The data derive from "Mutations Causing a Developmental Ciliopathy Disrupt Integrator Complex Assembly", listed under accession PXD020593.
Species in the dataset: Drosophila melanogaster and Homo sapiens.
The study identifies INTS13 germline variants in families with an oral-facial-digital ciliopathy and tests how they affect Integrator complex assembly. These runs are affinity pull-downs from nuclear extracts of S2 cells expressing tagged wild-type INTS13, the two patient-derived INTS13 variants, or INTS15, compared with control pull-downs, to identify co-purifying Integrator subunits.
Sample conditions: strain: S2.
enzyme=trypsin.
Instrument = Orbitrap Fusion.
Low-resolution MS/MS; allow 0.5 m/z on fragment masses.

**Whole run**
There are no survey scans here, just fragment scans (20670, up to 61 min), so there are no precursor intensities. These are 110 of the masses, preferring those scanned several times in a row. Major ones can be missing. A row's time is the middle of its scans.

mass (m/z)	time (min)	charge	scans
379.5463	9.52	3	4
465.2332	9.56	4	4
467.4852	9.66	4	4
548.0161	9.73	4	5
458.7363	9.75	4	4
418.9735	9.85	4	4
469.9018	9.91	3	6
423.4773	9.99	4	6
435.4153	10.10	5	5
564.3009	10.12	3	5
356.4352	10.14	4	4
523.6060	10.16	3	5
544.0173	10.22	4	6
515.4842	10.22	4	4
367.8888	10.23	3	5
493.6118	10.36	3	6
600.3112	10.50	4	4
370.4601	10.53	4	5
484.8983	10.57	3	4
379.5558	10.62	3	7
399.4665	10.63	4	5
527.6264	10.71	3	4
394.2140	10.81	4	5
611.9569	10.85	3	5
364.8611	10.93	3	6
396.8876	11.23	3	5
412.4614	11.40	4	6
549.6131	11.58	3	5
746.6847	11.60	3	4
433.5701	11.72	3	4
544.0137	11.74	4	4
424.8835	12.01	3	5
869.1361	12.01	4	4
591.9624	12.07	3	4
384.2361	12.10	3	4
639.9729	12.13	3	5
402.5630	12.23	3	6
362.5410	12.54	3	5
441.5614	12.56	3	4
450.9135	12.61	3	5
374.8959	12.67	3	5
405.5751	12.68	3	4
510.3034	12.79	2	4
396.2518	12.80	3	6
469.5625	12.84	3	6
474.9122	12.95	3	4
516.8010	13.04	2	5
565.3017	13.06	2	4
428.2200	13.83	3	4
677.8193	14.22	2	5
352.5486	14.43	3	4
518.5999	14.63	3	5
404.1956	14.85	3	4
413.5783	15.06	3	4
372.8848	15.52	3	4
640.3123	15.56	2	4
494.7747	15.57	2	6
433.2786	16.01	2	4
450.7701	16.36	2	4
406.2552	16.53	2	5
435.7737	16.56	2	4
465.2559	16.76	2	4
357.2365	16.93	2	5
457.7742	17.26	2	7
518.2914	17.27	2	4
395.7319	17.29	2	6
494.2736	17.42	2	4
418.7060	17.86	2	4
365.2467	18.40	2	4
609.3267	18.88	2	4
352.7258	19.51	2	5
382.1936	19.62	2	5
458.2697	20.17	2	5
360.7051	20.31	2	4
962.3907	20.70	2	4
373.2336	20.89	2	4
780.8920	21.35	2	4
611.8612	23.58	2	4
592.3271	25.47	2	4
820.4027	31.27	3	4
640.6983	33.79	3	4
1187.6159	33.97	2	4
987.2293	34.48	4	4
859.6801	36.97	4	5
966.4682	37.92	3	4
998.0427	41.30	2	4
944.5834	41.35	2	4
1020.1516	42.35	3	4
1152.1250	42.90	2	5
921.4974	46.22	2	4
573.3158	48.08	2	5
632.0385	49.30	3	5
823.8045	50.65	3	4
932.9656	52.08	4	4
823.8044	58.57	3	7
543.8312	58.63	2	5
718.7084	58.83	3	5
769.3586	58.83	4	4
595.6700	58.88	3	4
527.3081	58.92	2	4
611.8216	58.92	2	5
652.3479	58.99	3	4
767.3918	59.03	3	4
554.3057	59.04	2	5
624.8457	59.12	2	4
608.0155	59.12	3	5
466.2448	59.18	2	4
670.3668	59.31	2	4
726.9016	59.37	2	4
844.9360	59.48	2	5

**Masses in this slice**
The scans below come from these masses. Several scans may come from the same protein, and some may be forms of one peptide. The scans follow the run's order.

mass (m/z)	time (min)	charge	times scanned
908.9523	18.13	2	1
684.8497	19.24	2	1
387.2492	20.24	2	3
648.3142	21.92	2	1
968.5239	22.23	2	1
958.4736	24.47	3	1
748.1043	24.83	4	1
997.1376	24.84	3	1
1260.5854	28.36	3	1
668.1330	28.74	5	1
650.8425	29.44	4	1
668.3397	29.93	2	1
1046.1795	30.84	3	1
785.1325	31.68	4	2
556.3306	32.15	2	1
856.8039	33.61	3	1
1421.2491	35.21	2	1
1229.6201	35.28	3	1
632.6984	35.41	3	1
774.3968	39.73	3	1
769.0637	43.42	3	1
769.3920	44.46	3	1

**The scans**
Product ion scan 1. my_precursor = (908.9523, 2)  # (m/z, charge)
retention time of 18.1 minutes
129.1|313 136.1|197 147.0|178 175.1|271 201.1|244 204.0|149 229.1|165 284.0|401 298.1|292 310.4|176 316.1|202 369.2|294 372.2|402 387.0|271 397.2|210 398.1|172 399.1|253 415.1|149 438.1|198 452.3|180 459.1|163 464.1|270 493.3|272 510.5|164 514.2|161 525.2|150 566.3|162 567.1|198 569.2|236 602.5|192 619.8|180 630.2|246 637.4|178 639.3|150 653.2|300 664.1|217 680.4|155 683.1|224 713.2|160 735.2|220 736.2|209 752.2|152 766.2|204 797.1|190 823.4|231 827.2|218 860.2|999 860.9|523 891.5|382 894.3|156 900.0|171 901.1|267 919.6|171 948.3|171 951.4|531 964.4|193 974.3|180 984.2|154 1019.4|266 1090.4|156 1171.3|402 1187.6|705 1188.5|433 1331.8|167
Putative peptide: VESVAGSTLLASSTDN[+0.9840]HK
Estimated confidence: 98%
Explained peaks: 860.2 is y8, 1187.6 is y11, 1188.5 is y11 13C, 284.0 is y2, 129.1 is y1-H2O, 298.1 is b3-H2O, 399.1 is y3, 630.2 is b7, 201.1 is a2, 397.2 is b4-H2O, 316.1 is b3, 147.0 is y1, 900.0 is precursor-H2O++, 229.1 is b2, 514.2 is y4, 713.2 is b8-H2O, 525.2 is b6-H2O, 415.1 is b4

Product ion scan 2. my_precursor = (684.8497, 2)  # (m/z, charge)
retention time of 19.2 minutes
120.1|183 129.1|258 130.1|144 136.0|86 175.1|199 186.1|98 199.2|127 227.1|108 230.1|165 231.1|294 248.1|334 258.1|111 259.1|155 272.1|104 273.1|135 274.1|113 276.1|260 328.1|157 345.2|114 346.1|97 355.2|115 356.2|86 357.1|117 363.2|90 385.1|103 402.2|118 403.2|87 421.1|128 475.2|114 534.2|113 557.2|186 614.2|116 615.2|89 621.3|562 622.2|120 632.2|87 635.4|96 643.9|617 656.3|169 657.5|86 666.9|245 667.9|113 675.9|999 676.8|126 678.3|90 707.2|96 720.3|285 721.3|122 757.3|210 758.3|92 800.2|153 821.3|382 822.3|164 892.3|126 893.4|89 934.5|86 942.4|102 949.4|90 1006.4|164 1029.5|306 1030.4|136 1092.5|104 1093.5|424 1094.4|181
Putative peptide: QFSGQTVSIM[+15.9949]VR
Estimated confidence: 99%
Explained peaks: 675.9 is precursor-H2O++, 621.3 is y5, 1093.5 is y10, 821.3 is y7, 248.1 is a2, 720.3 is y6, 276.1 is b2, 175.1 is y1, 120.1 is Imm-F, 1094.4 is y10 13C, 822.3 is y7 13C, 1006.4 is y9, 259.1 is b2-NH3, 421.1 is y3, 721.3 is y6 13C, 622.2 is y5 13C, 402.2 is b4-H2O or y7-H2O++, 475.2 is y8++, 534.2 is y4, 274.1 is y2, 258.1 is b2-H2O, 363.2 is b3, 949.4 is y8, 632.2 is b6-NH3

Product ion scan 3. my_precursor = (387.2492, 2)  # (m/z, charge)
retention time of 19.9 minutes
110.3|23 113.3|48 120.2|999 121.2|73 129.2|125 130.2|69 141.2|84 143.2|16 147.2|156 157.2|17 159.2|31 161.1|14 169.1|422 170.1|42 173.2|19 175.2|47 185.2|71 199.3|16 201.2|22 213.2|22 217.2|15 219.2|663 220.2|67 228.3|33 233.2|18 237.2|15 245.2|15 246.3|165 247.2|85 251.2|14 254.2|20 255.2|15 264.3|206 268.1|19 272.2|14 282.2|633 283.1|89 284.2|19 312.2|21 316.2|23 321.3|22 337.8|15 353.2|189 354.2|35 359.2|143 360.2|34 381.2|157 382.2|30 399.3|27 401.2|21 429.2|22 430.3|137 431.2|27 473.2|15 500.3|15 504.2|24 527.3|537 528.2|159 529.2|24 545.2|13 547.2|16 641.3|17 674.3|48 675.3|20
Putative peptide: VFPALVK
Estimated confidence: 99%
Explained peaks: 120.2 is Imm-F, 219.2 is a2, 527.3 is y5, 264.3 is y5++, 246.3 is y2, 147.2 is y1, 359.2 is y3, 430.3 is y4, 129.2 is y1-H2O, 674.3 is y6, 360.2 is y3 13C, 431.2 is y4 13C, 316.2 is a3, 675.3 is y6 13C

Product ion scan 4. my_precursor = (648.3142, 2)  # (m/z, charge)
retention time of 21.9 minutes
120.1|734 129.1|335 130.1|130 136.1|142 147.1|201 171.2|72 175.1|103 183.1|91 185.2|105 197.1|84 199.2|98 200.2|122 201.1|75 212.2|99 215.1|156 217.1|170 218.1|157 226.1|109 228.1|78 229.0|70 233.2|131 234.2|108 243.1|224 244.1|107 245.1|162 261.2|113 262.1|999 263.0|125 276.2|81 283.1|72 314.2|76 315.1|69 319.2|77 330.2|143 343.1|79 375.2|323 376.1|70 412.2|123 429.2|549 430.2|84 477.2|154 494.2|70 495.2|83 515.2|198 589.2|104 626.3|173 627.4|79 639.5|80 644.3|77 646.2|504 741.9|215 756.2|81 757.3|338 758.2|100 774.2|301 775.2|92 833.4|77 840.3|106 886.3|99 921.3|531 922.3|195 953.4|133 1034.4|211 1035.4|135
Putative peptide: FNLFQGC[+57.0215]PNAK
Estimated confidence: 99%
Explained peaks: 262.1 is b2, 429.2 is y4, 921.3 is y8, 646.2 is y6, 757.3 is y7-NH3, 129.1 is y1-H2O, 375.2 is b3, 774.2 is y7, 1034.4 is y9, 147.1 is y1, 922.3 is y8 13C, 245.1 is b2-NH3, 1035.4 is y9 13C, 412.2 is y4-NH3, 200.2 is y2-H2O, 589.2 is y5, 758.2 is y7-NH3 13C, 775.2 is y7 13C, 430.2 is y4 13C, 639.5 is precursor-H2O++, 314.2 is y3-H2O, 494.2 is a4, 376.1 is b3 13C

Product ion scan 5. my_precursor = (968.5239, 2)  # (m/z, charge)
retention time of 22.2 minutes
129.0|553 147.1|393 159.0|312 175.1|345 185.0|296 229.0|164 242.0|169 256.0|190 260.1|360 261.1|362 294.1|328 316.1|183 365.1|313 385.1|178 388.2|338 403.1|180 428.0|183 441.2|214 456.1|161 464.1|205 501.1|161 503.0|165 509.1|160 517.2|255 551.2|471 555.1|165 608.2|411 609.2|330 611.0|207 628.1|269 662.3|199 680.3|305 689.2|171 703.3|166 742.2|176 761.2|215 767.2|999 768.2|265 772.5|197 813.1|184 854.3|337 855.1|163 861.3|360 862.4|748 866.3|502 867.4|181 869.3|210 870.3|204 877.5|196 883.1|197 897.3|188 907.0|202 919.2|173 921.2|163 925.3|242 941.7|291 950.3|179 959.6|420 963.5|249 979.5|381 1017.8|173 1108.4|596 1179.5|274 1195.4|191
Putative peptide: KVTGGSLEESQLVSGVAFK
Estimated confidence: 90%
Explained peaks: 129.0 is y1-H2O, 959.6 is precursor-H2O++, 608.2 is y6, 147.1 is y1, 294.1 is y2, 365.1 is y3, 464.1 is y4, 772.5 is b8

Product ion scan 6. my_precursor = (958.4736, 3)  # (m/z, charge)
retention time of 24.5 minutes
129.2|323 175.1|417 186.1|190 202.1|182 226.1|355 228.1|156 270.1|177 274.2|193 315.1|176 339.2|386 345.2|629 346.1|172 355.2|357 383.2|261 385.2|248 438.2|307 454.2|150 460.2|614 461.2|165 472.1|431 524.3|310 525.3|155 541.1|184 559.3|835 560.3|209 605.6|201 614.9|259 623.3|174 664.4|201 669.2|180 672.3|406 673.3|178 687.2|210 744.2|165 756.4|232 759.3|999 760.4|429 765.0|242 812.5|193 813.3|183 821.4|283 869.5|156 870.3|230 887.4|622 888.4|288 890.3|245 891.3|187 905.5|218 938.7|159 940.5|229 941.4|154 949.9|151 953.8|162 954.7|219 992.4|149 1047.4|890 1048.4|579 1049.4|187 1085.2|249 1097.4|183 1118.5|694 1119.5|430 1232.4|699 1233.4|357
Putative peptide: EGTDSSQGKPQLVSNINAC[+57.0215]QSIVDAVR
Estimated confidence: 99%
Explained peaks: 759.3 is y7, 1047.4 is y9, 559.3 is y5, 1232.4 is y11, 1118.5 is y10, 345.2 is y3, 887.4 is y8, 460.2 is y4, 1048.4 is y9 13C, 472.1 is b5-H2O, 1119.5 is y10 13C, 760.4 is y7 13C, 175.1 is y1, 672.3 is y6, 1233.4 is y11 13C, 524.3 is y9++, 888.4 is y8 13C, 821.4 is b16++, 614.9 is b12++, 1085.2 is y20++, 890.3 is b9, 765.0 is b15++ or y14-H2O++, 687.2 is b7-H2O, 560.3 is y5 13C, 664.4 is b13++, 812.5 is b16-H2O++, 274.2 is y2, 1097.4 is b11-H2O, 202.1 is b4++, 673.3 is y6 13C, 270.1 is b3-H2O, 461.2 is y4 13C, 744.2 is b8-H2O, 869.5 is b17-H2O++ or y8-H2O, 992.4 is y18++

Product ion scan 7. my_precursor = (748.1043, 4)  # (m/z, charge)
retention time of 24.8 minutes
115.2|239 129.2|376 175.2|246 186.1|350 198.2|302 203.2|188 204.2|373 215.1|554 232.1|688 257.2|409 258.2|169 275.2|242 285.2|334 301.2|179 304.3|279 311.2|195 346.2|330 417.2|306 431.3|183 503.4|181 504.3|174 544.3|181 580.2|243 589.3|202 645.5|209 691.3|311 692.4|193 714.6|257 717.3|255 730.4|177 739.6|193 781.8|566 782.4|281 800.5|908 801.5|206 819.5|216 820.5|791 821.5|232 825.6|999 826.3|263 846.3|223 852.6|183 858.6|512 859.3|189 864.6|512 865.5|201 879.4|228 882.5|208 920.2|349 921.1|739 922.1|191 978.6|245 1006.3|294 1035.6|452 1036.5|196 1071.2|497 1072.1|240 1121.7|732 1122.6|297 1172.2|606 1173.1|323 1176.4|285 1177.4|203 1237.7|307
Putative peptide: AC[+57.0215]GGAVMTTANDIKPNVLGLC[+57.0215]EHFEER
Estimated confidence: 99%
Explained peaks: 825.6 is y21+++, 800.5 is y13++, 921.1 is y15++, 1121.7 is y19++, 232.1 is b2, 1172.2 is y20++, 781.8 is y20+++, 864.6 is y14++, 858.6 is y22+++, 1071.2 is y18++, 1035.6 is y17++, 204.2 is a2, 920.2 is y25+++ or b10, 346.2 is b4, 1237.7 is y21++, 417.2 is b5, 1006.3 is y7, 1176.4 is y9, 304.3 is y2, 714.6 is y18+++, 717.3 is y5, 175.2 is y1, 978.6 is y16++, 580.2 is y4, 846.3 is y6, 645.5 is y10++, 882.5 is y23+++, 1177.4 is y9 13C, 730.4 is b8-H2O

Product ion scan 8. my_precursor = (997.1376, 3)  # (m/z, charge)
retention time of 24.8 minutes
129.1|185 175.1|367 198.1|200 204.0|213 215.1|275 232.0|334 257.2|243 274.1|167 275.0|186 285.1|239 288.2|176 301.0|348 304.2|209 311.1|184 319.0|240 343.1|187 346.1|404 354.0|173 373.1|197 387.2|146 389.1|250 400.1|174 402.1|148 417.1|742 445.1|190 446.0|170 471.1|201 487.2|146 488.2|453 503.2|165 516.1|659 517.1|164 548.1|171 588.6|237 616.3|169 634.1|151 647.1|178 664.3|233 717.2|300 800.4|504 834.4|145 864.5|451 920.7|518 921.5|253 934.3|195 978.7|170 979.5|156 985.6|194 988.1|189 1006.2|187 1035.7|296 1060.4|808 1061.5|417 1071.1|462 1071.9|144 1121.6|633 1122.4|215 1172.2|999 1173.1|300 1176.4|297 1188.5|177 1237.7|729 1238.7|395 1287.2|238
Same neutral mass as scan 7, at another charge and at about the same time. Shared peaks include that scan's y13++, y14++, y16++, y17++, y18++, y19++, y20++ and y21++.
Putative peptide: AC[+57.0215]GGAVMTTANDIKPNVLGLC[+57.0215]EHFEER
Estimated confidence: 99%
Explained peaks: 1172.2 is y20++, 417.1 is b5, 1237.7 is y21++, 516.1 is b6, 1121.6 is y19++, 800.4 is y13++, 1071.1 is y18++, 488.2 is a6, 864.5 is y14++, 346.1 is b4, 175.1 is y1, 232.0 is b2, 717.2 is y5, 1176.4 is y9, 1035.7 is y17++, 389.1 is a5, 1287.2 is y22++, 204.0 is a2, 304.2 is y2, 1006.2 is y7, 647.1 is b7, 978.7 is y16++, 517.1 is b6 13C

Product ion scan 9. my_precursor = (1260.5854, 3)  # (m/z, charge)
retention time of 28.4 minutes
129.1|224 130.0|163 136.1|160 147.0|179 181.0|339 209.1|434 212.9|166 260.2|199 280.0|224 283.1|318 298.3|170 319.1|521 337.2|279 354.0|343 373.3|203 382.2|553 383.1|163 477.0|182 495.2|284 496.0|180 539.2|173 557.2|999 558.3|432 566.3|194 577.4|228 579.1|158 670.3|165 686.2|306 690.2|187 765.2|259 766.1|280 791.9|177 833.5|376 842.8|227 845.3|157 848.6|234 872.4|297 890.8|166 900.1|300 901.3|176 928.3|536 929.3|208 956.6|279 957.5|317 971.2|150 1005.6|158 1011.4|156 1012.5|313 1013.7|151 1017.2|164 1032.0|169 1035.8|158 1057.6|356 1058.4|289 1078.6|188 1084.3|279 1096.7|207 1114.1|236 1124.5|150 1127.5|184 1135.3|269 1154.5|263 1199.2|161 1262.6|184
Putative peptide: HAQGGQWYGVDINKEDISDNYEQC[+57.0215]VWEPSIIK via the M+1 peak
Estimated confidence: 95%
Explained peaks: 557.2 is y5, 928.3 is b8, 209.1 is b2, 558.3 is y5 13C, 833.5 is y13++, 1057.6 is b19++, 181.0 is a2, 686.2 is y6, 900.1 is b16++, 872.4 is y7, 956.6 is b17++, 337.2 is b3, 1084.3 is b10, 765.2 is b7, 129.1 is y1-H2O, 929.3 is b8 13C, 260.2 is y2, 566.3 is y9++, 147.0 is y1, 539.2 is y5-H2O, 1032.0 is b26+++, 890.8 is y14++ or b16-H2O++, 136.1 is Imm-Y, 579.1 is b6, 1005.6 is y25+++

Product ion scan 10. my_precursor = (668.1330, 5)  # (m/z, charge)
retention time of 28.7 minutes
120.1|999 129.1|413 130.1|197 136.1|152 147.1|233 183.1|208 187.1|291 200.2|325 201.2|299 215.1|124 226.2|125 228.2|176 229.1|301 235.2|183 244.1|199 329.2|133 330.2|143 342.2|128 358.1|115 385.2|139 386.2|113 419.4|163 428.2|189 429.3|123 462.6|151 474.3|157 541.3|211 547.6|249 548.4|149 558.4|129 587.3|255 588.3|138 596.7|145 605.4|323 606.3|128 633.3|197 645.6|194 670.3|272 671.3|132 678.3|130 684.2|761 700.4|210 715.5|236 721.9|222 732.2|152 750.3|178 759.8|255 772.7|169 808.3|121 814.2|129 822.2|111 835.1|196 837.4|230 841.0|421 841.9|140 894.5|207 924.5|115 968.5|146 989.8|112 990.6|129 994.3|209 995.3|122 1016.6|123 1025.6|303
Putative peptide: AKEVIEFGGENIDFDKDGYN[+0.9840]GLSHLINNVK
Estimated confidence: 90%
Explained peaks: 120.1 is Imm-F, 684.2 is y18+++, 841.0 is y23+++, 129.1 is y1-H2O, 200.2 is b2, 605.4 is y11++, 1025.6 is y18++, 229.1 is y2-NH3, 670.3 is b6, 587.3 is y5, 715.5 is y13++, 147.1 is y1, 837.4 is y7 or y15++, 541.3 is b5, 700.4 is y6, 183.1 is b2-NH3, 894.5 is y16++, 428.2 is b4, 228.2 is y2-H2O, 419.4 is y7++, 474.3 is y4, 136.1 is Imm-Y, 968.5 is y17++, 329.2 is b3, 671.3 is b6 13C, 342.2 is y3-H2O, 924.5 is y8

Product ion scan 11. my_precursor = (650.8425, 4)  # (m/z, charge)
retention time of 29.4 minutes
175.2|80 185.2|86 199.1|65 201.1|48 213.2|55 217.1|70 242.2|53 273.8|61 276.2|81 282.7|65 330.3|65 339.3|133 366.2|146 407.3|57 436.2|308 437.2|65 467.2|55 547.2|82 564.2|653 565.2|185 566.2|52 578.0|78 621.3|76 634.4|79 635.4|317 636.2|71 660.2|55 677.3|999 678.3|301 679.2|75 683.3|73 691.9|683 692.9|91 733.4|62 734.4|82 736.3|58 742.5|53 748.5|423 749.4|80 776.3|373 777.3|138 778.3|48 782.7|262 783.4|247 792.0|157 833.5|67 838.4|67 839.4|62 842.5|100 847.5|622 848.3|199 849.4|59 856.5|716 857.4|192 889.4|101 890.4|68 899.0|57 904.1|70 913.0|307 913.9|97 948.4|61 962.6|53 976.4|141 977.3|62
Putative peptide: DIHTDTVGHPPVLISELVLQC[+57.0215]TR
Estimated confidence: 99%
Explained peaks: 677.3 is y5, 856.5 is b16++, 691.9 is b13++, 564.2 is y4, 847.5 is b16-H2O++, 748.5 is b14++, 776.3 is y6, 635.4 is b12++, 436.2 is y3, 913.0 is b17++, 678.3 is y5 13C, 565.2 is y4 13C, 792.0 is b15++, 366.2 is b3, 976.4 is b9, 777.3 is y6 13C, 339.3 is y5++, 889.4 is y7, 547.2 is y4-NH3, 276.2 is y2, 175.2 is y1, 683.3 is b6, 890.4 is y7 13C, 437.2 is y3 13C, 977.3 is b9 13C, 948.4 is a9, 467.2 is b4, 962.6 is b18++, 201.1 is a2

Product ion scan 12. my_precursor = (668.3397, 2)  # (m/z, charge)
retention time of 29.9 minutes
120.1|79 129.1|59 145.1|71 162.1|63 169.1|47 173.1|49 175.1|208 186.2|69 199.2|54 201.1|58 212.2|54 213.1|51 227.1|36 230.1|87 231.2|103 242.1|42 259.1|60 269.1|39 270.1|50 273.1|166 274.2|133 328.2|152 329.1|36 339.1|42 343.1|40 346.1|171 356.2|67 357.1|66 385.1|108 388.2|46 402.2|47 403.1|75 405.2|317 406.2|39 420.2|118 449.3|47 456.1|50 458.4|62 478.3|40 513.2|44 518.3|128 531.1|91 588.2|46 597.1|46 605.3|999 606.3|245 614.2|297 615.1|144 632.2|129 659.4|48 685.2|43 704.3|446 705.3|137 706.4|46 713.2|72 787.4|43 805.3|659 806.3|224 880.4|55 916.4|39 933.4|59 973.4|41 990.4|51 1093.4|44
Putative peptide: [-17.0265]-QFSGQTVSIMVR
Estimated confidence: 99%
Explained peaks: 605.3 is y5, 805.3 is y7, 704.3 is y6, 405.2 is y3, 614.2 is b6-H2O, 606.3 is y5 13C, 806.3 is y7 13C, 175.1 is y1, 346.1 is b3, 328.2 is b3-H2O, 615.1 is b6-H2O 13C, 705.3 is y6 13C, 632.2 is b6, 518.3 is y4, 385.1 is b4-H2O, 231.2 is a2, 531.1 is b5, 120.1 is Imm-F, 403.1 is b4, 713.2 is b7-H2O, 259.1 is b2, 933.4 is y8, 990.4 is y9, 659.4 is precursor-H2O++, 388.2 is y3-NH3, 513.2 is b5-H2O, 787.4 is y7-H2O, 242.1 is b2-NH3, 973.4 is y9-NH3, 916.4 is y8-NH3, 406.2 is y3 13C

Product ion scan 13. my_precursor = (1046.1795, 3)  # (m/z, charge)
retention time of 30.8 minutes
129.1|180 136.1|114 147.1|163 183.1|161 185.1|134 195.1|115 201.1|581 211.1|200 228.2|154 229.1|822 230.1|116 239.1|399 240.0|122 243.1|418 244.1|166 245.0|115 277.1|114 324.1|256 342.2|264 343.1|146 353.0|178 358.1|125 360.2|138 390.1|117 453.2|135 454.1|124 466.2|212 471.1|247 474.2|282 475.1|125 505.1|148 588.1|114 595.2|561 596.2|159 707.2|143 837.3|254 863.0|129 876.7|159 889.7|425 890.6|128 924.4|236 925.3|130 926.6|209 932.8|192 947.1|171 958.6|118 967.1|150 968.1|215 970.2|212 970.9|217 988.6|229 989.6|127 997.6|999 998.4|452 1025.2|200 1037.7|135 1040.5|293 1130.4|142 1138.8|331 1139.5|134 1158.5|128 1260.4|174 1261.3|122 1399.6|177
Compared with scan 10, the neutral mass is about 200.11 Da lighter. Recurring here: scan 10's y1, y4, y8 and y18++.
Putative peptide: EVIEFGGENIDFDKDGYNGLSHLINNVK
Estimated confidence: 90%
Explained peaks: 997.6 is b27+++, 229.1 is b2, 201.1 is a2, 889.7 is y24+++, 1138.8 is y20++, 474.2 is y4, 342.2 is b3, 324.1 is b3-H2O, 837.3 is y7, 471.1 is b4, 924.4 is y8, 970.2 is y26+++, 211.1 is b2-H2O, 1025.2 is y18++, 129.1 is y1-H2O, 1260.4 is y23++, 147.1 is y1, 360.2 is y3, 453.2 is b4-H2O, 1037.7 is y9, 925.3 is y8 13C, 136.1 is Imm-Y

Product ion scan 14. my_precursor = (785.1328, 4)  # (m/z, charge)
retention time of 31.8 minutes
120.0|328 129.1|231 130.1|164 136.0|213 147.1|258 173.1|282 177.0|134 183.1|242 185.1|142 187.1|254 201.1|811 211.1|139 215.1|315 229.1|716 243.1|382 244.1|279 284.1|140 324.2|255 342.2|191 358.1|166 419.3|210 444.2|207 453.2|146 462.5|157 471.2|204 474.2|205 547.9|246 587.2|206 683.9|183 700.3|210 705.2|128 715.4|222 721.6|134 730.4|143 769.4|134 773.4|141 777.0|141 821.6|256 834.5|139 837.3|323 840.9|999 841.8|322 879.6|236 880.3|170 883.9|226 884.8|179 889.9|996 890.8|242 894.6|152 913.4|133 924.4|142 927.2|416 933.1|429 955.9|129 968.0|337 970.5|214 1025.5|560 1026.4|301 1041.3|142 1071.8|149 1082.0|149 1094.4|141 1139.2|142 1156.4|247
Relative to scan 13, this peptide measures about 0.99 Da heavier. Recurring here: that scan's b3, b4, y1, y4, y8, y18++, y20++ and y24+++.
Putative peptide: EVIEFGGENIDFDKDGYN[+0.9840]GLSHLINNVK
Estimated confidence: 90%
Explained peaks: 840.9 is y23+++, 889.9 is y24+++, 201.1 is a2, 229.1 is b2, 1025.5 is y18++, 933.1 is y25+++, 968.0 is y17++, 120.0 is Imm-F, 837.3 is y7 or y15++, 147.1 is y1, 324.2 is b3-H2O, 547.9 is y10++, 129.1 is y1-H2O, 136.0 is Imm-Y, 419.3 is y7++, 700.3 is y6, 587.2 is y5, 474.2 is y4, 471.2 is b4, 342.2 is b3, 894.6 is y16++, 1082.0 is y19++, 453.2 is b4-H2O, 924.4 is y8, 1139.2 is y20++, 773.4 is y14++, 1094.4 is y10, 211.1 is b2-H2O, 955.9 is b17-H2O++

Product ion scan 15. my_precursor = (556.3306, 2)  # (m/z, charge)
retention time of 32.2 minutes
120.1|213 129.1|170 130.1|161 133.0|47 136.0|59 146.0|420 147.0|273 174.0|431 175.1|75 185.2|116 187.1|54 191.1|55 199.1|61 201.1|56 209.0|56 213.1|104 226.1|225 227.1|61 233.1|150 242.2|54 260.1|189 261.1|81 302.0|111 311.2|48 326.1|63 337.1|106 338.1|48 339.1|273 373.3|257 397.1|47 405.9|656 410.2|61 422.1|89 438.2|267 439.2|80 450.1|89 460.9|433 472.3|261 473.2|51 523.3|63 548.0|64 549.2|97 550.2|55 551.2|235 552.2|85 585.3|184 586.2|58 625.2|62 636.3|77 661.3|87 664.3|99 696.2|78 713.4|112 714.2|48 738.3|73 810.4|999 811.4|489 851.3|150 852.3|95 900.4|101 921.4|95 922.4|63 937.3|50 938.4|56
Putative peptide: [+42.0106]-MQPQIVLLK
Estimated confidence: 99%
Explained peaks: 810.4 is y7, 405.9 is y7++, 811.4 is y7 13C, 174.0 is b1, 146.0 is a1, 147.0 is y1, 472.3 is y4, 373.3 is y3, 260.1 is y2, 585.3 is y5, 129.1 is y1-H2O, 713.4 is y6, 302.0 is b2, 586.2 is y5 13C, 242.2 is y2-H2O, 473.2 is y4 13C, 714.2 is y6 13C

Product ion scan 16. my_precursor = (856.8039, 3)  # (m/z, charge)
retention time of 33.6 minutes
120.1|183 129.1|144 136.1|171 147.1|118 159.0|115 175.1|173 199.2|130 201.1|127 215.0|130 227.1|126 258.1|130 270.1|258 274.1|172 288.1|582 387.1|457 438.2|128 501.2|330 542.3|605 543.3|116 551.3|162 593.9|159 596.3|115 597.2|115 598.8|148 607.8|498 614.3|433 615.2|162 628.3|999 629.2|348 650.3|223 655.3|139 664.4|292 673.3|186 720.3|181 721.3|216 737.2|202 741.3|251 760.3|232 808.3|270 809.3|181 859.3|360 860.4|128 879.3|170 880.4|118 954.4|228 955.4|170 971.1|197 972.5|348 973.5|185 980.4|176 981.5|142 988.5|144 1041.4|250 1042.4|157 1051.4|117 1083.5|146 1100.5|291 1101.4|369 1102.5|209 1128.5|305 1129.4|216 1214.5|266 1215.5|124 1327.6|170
Putative peptide: VDTNSRLDSILLLSSVNLPGGELR
Estimated confidence: 99%
Explained peaks: 628.3 is y6, 288.1 is y2, 607.8 is b11++, 1101.4 is b10, 629.2 is y6 13C, 1128.5 is y11, 664.4 is b12++, 808.3 is b15++, 1214.5 is b11, 270.1 is y2-H2O, 741.3 is y7, 1041.4 is y10, 954.4 is y9, 1129.4 is y11 13C, 721.3 is b13++, 1102.5 is b10 13C, 971.1 is b18++, 673.3 is b6, 175.1 is y1, 955.4 is y9 13C, 1327.6 is b12, 551.3 is b10++, 1042.4 is y10 13C, 1083.5 is b10-H2O, 988.5 is b9, 655.3 is b12-H2O++ or b6-H2O, 215.0 is b2, 1215.5 is b11 13C

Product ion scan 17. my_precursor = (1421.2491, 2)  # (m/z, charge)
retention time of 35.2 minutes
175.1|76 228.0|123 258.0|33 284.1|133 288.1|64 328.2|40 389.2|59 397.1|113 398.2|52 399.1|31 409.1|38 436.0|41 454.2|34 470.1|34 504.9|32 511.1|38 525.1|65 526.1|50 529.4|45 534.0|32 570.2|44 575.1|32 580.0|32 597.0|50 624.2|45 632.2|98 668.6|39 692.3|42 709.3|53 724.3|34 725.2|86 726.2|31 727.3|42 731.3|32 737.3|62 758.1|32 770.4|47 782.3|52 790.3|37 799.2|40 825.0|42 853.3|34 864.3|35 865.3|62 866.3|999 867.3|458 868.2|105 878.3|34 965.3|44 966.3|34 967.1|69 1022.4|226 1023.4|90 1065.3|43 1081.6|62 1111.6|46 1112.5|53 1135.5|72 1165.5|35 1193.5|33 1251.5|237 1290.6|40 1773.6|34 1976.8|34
Putative peptide: INLPGELGAAEGAWVEVIGVPHGADTLR
Estimated confidence: 99%
Explained peaks: 866.3 is y8, 867.3 is y8 13C, 1251.5 is y25++, 1022.4 is y10, 228.0 is b2, 632.2 is y6, 1023.4 is y10 13C, 175.1 is y1, 1135.5 is y11, 288.1 is y2, 865.3 is b9, 737.3 is b7, 389.2 is y3, 709.3 is a7, 624.2 is b6, 965.3 is y9, 1065.3 is b11, 825.0 is y15++, 1165.5 is a13, 1976.8 is y19, 966.3 is y9 13C, 1193.5 is b13, 575.1 is y5

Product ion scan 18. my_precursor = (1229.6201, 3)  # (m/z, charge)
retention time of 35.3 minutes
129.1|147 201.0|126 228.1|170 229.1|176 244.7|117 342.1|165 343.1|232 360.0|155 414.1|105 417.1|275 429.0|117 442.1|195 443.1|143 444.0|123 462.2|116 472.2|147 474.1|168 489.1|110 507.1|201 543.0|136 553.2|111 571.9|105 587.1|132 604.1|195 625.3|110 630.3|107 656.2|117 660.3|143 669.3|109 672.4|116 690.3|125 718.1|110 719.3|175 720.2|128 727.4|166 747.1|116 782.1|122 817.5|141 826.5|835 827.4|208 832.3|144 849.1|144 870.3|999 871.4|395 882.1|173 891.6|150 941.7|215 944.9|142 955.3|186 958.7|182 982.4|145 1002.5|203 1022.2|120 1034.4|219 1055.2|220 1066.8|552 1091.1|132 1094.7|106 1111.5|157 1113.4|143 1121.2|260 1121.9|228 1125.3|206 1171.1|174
Putative peptide: SGTNFNDLQELQVMDLTEPTGWVQIPIKDGNVK
Estimated confidence: 90%
Explained peaks: 870.3 is y8, 826.5 is y15++, 1066.8 is b19++, 871.4 is y8 13C, 417.1 is y4, 1121.2 is y20++, 343.1 is y3-NH3 or b4-NH3, 941.7 is y17++, 507.1 is b5, 604.1 is b6-NH3, 229.1 is y2-NH3, 228.1 is y2-H2O or b3-H2O, 727.4 is y13++, 342.1 is y3-H2O or b4-H2O, 1111.5 is y10, 360.0 is b4 or y3, 849.1 is b8, 832.3 is b8-NH3, 660.3 is y6, 944.9 is b17-H2O++, 489.1 is b5-H2O or b9++, 718.1 is b7-H2O

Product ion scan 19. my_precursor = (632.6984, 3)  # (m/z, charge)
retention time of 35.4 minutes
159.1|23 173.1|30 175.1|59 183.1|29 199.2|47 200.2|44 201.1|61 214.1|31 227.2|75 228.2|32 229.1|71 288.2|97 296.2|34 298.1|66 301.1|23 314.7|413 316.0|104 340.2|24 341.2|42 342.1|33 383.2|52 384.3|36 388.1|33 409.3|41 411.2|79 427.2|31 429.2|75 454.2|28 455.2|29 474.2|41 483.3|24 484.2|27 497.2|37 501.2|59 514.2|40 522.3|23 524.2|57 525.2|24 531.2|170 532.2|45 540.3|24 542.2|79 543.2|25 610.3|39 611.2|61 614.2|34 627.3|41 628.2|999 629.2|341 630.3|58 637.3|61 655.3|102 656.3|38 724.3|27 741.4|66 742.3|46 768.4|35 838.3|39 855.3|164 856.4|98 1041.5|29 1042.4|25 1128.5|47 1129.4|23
Against scan 16, the neutral mass is about 672.32 Da lighter. Shared peaks include scan 16's y1, y2, y6, y7 and y11. Moved by the same mass: scan 16's b9 to 316.0 (b3 here), b10 to 429.2 (b4 here), b11 to 542.2 (b5 here), b12 to 655.3 (b6 here).
Putative peptide: LDSILLLSSVNLPGGELR
Estimated confidence: 99%
Explained peaks: 628.2 is y6, 314.7 is y6++, 629.2 is y6 13C, 531.2 is y5, 855.3 is y8, 316.0 is b3, 655.3 is b6, 856.4 is y8 13C, 288.2 is y2, 542.2 is b5, 429.2 is b4, 229.1 is b2, 298.1 is b3-H2O, 741.4 is y7, 637.3 is b6-H2O, 201.1 is a2, 611.2 is y6-NH3, 175.1 is y1, 524.2 is b5-H2O, 1128.5 is y11, 532.2 is y5 13C, 474.2 is y4, 610.3 is y6-H2O, 656.3 is b6 13C, 768.4 is b7, 724.3 is y7-NH3, 543.2 is b5 13C, 525.2 is b5-H2O 13C, 1129.4 is y11 13C

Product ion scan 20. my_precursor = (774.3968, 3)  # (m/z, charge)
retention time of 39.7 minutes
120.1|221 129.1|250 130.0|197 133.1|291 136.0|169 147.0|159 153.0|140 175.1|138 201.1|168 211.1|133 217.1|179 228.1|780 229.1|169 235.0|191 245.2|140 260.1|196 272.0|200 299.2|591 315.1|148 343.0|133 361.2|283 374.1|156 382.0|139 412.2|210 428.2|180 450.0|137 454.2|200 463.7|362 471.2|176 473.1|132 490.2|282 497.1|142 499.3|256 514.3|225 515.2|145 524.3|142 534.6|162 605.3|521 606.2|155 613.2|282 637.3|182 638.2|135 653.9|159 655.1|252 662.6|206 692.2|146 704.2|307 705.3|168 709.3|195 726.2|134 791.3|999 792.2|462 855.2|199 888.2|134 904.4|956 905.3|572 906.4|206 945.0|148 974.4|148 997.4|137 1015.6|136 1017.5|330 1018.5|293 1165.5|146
Putative peptide: INALTAAAEAAC[+57.0215]M[+15.9949]ILSVDETIK
Estimated confidence: 99%
Explained peaks: 791.3 is y7, 904.4 is y8, 228.1 is b2, 299.2 is b3, 905.3 is y8 13C, 605.3 is y5, 792.2 is y7 13C, 463.7 is b10++, 1017.5 is y9, 704.2 is y6, 361.2 is y3, 490.2 is y4, 499.3 is b11++, 129.1 is y1-H2O, 412.2 is b4, 260.1 is y2, 709.3 is b14++ or b8-NH3, 637.3 is b7-H2O, 705.3 is y6 13C, 147.0 is y1, 653.9 is y11-H2O++, 606.2 is y5 13C, 997.4 is b11

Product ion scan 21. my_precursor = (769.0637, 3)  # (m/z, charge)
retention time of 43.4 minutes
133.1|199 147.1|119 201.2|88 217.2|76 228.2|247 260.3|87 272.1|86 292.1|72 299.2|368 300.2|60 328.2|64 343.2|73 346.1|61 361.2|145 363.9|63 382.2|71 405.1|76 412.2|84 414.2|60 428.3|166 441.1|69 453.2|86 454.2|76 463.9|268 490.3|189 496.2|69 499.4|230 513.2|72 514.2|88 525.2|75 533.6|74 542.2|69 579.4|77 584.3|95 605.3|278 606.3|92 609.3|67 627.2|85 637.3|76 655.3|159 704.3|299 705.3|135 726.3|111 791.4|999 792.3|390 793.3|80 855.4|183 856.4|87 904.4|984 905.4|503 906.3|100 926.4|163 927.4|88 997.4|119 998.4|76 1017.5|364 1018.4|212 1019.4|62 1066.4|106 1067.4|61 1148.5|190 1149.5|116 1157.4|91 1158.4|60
Relative to scan 20, this peptide measures about 16.00 Da lighter. Shared peaks include scan 20's y2, y3, y4, y5, y6, y7, y8 and y9.
Putative peptide: INALTAAAEAAC[+57.0215]MILSVDETIK
Estimated confidence: 99%
Explained peaks: 791.4 is y7, 904.4 is y8, 905.4 is y8 13C, 792.3 is y7 13C, 299.2 is b3, 1017.5 is y9, 704.3 is y6, 605.3 is y5, 463.9 is b10++, 228.2 is b2, 499.4 is b11++, 1018.4 is y9 13C, 1148.5 is y10, 490.3 is y4, 855.4 is b9, 428.3 is b9++, 926.4 is b10, 655.3 is b7, 361.2 is y3, 705.3 is y6 13C, 147.1 is y1, 997.4 is b11, 1149.5 is y10 13C, 726.3 is b8, 584.3 is b6, 606.3 is y5 13C, 1157.4 is b12, 927.4 is b10 13C, 260.3 is y2, 856.4 is b9 13C, 412.2 is b4, 579.4 is b12++, 998.4 is b11 13C, 637.3 is b7-H2O, 343.2 is y3-H2O, 513.2 is b5, 496.2 is b5-NH3, 1158.4 is b12 13C

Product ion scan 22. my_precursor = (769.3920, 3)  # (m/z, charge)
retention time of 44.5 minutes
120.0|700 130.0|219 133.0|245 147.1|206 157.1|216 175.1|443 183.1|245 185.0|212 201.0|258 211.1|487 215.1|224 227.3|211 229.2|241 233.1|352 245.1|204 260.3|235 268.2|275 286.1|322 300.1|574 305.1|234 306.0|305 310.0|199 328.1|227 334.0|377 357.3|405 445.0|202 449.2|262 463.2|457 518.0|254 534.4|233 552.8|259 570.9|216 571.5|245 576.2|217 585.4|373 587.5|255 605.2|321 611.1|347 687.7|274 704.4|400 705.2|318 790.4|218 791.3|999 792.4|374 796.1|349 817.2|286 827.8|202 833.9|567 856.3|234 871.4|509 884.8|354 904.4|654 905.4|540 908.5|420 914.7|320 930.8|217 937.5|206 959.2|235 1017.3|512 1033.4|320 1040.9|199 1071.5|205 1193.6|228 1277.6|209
Compared with scan 21, the neutral mass is about 0.98 Da heavier. Recurring here: scan 21's y1, y2, y5, y6, y7, y8 and y9.
Putative peptide: IN[+0.9840]ALTAAAEAAC[+57.0215]MILSVDETIK
Estimated confidence: 98%
Explained peaks: 791.3 is y7, 904.4 is y8, 300.1 is b3, 1017.3 is y9, 211.1 is b2-H2O, 704.4 is y6, 792.4 is y7 13C, 585.4 is b6, 605.2 is y5, 201.0 is a2, 229.2 is b2, 260.3 is y2, 856.3 is b9, 130.0 is y1-NH3, 790.4 is y14++, 570.9 is b12-H2O++, 147.1 is y1, 1071.5 is b21-H2O++

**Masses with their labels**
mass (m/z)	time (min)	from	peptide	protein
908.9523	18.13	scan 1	VESVAGSTLLASSTDN[+0.9840]HK	RPA3
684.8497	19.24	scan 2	QFSGQTVSIM[+15.9949]VR	RPA3
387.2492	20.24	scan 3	VFPALVK	Rrp4-RA
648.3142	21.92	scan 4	FNLFQGC[+57.0215]PNAK	CCT7
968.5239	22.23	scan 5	KVTGGSLEESQLVSGVAFK	CCT7
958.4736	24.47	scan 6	EGTDSSQGKPQLVSNINAC[+57.0215]QSIVDAVR	CCT7
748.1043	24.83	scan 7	AC[+57.0215]GGAVMTTANDIKPNVLGLC[+57.0215]EHFEER	CCT7
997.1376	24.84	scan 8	AC[+57.0215]GGAVMTTANDIKPNVLGLC[+57.0215]EHFEER	CCT7
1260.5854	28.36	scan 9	HAQGGQWYGVDINKEDISDNYEQC[+57.0215]VWEPSIIK via the M+1 peak	CCT7
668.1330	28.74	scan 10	AKEVIEFGGENIDFDKDGYN[+0.9840]GLSHLINNVK	RPA3
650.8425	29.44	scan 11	DIHTDTVGHPPVLISELVLQC[+57.0215]TR	ZIPIC
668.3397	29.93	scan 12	[-17.0265]-QFSGQTVSIMVR	RPA3
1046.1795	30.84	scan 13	EVIEFGGENIDFDKDGYNGLSHLINNVK	RPA3
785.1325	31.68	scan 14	EVIEFGGENIDFDKDGYN[+0.9840]GLSHLINNVK	RPA3
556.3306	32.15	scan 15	[+42.0106]-MQPQIVLLK	CCT7
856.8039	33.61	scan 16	VDTNSRLDSILLLSSVNLPGGELR	Rrp4-RA
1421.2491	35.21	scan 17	INLPGELGAAEGAWVEVIGVPHGADTLR	RPA3
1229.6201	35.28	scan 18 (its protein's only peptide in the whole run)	SGTNFNDLQELQVMDLTEPTGWVQIPIKDGNVK	APC10 (rests on one peptide)
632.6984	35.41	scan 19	LDSILLLSSVNLPGGELR	Rrp4-RA
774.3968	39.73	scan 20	INALTAAAEAAC[+57.0215]M[+15.9949]ILSVDETIK	CCT7
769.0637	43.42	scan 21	INALTAAAEAAC[+57.0215]MILSVDETIK	CCT7
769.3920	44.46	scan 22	IN[+0.9840]ALTAAAEAAC[+57.0215]MILSVDETIK	CCT7

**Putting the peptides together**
- Scans 1, 2, 10, 12, 13, 14 and 17: 5 peptides of GEO08380p1 (RPA3, Q9VYW3). These scans cover residues 17-46 and 49-106 of its 112 residues.
- Scans 3, 16 and 19: 3 peptides of Exosome complex component RRP4 (Rrp4-RA, M9THE4). These scans cover residues 122-145 and 198-204 of its 319 residues.
- Scans 4, 5, 6, 7, 8, 9, 15, 20, 21 and 22: 7 peptides of T-complex protein 1 subunit eta (CCT7, Q9VHL2). These scans cover residues 1-36, 198-216, 324-350, 357-367 and 467-520 of its 544 residues.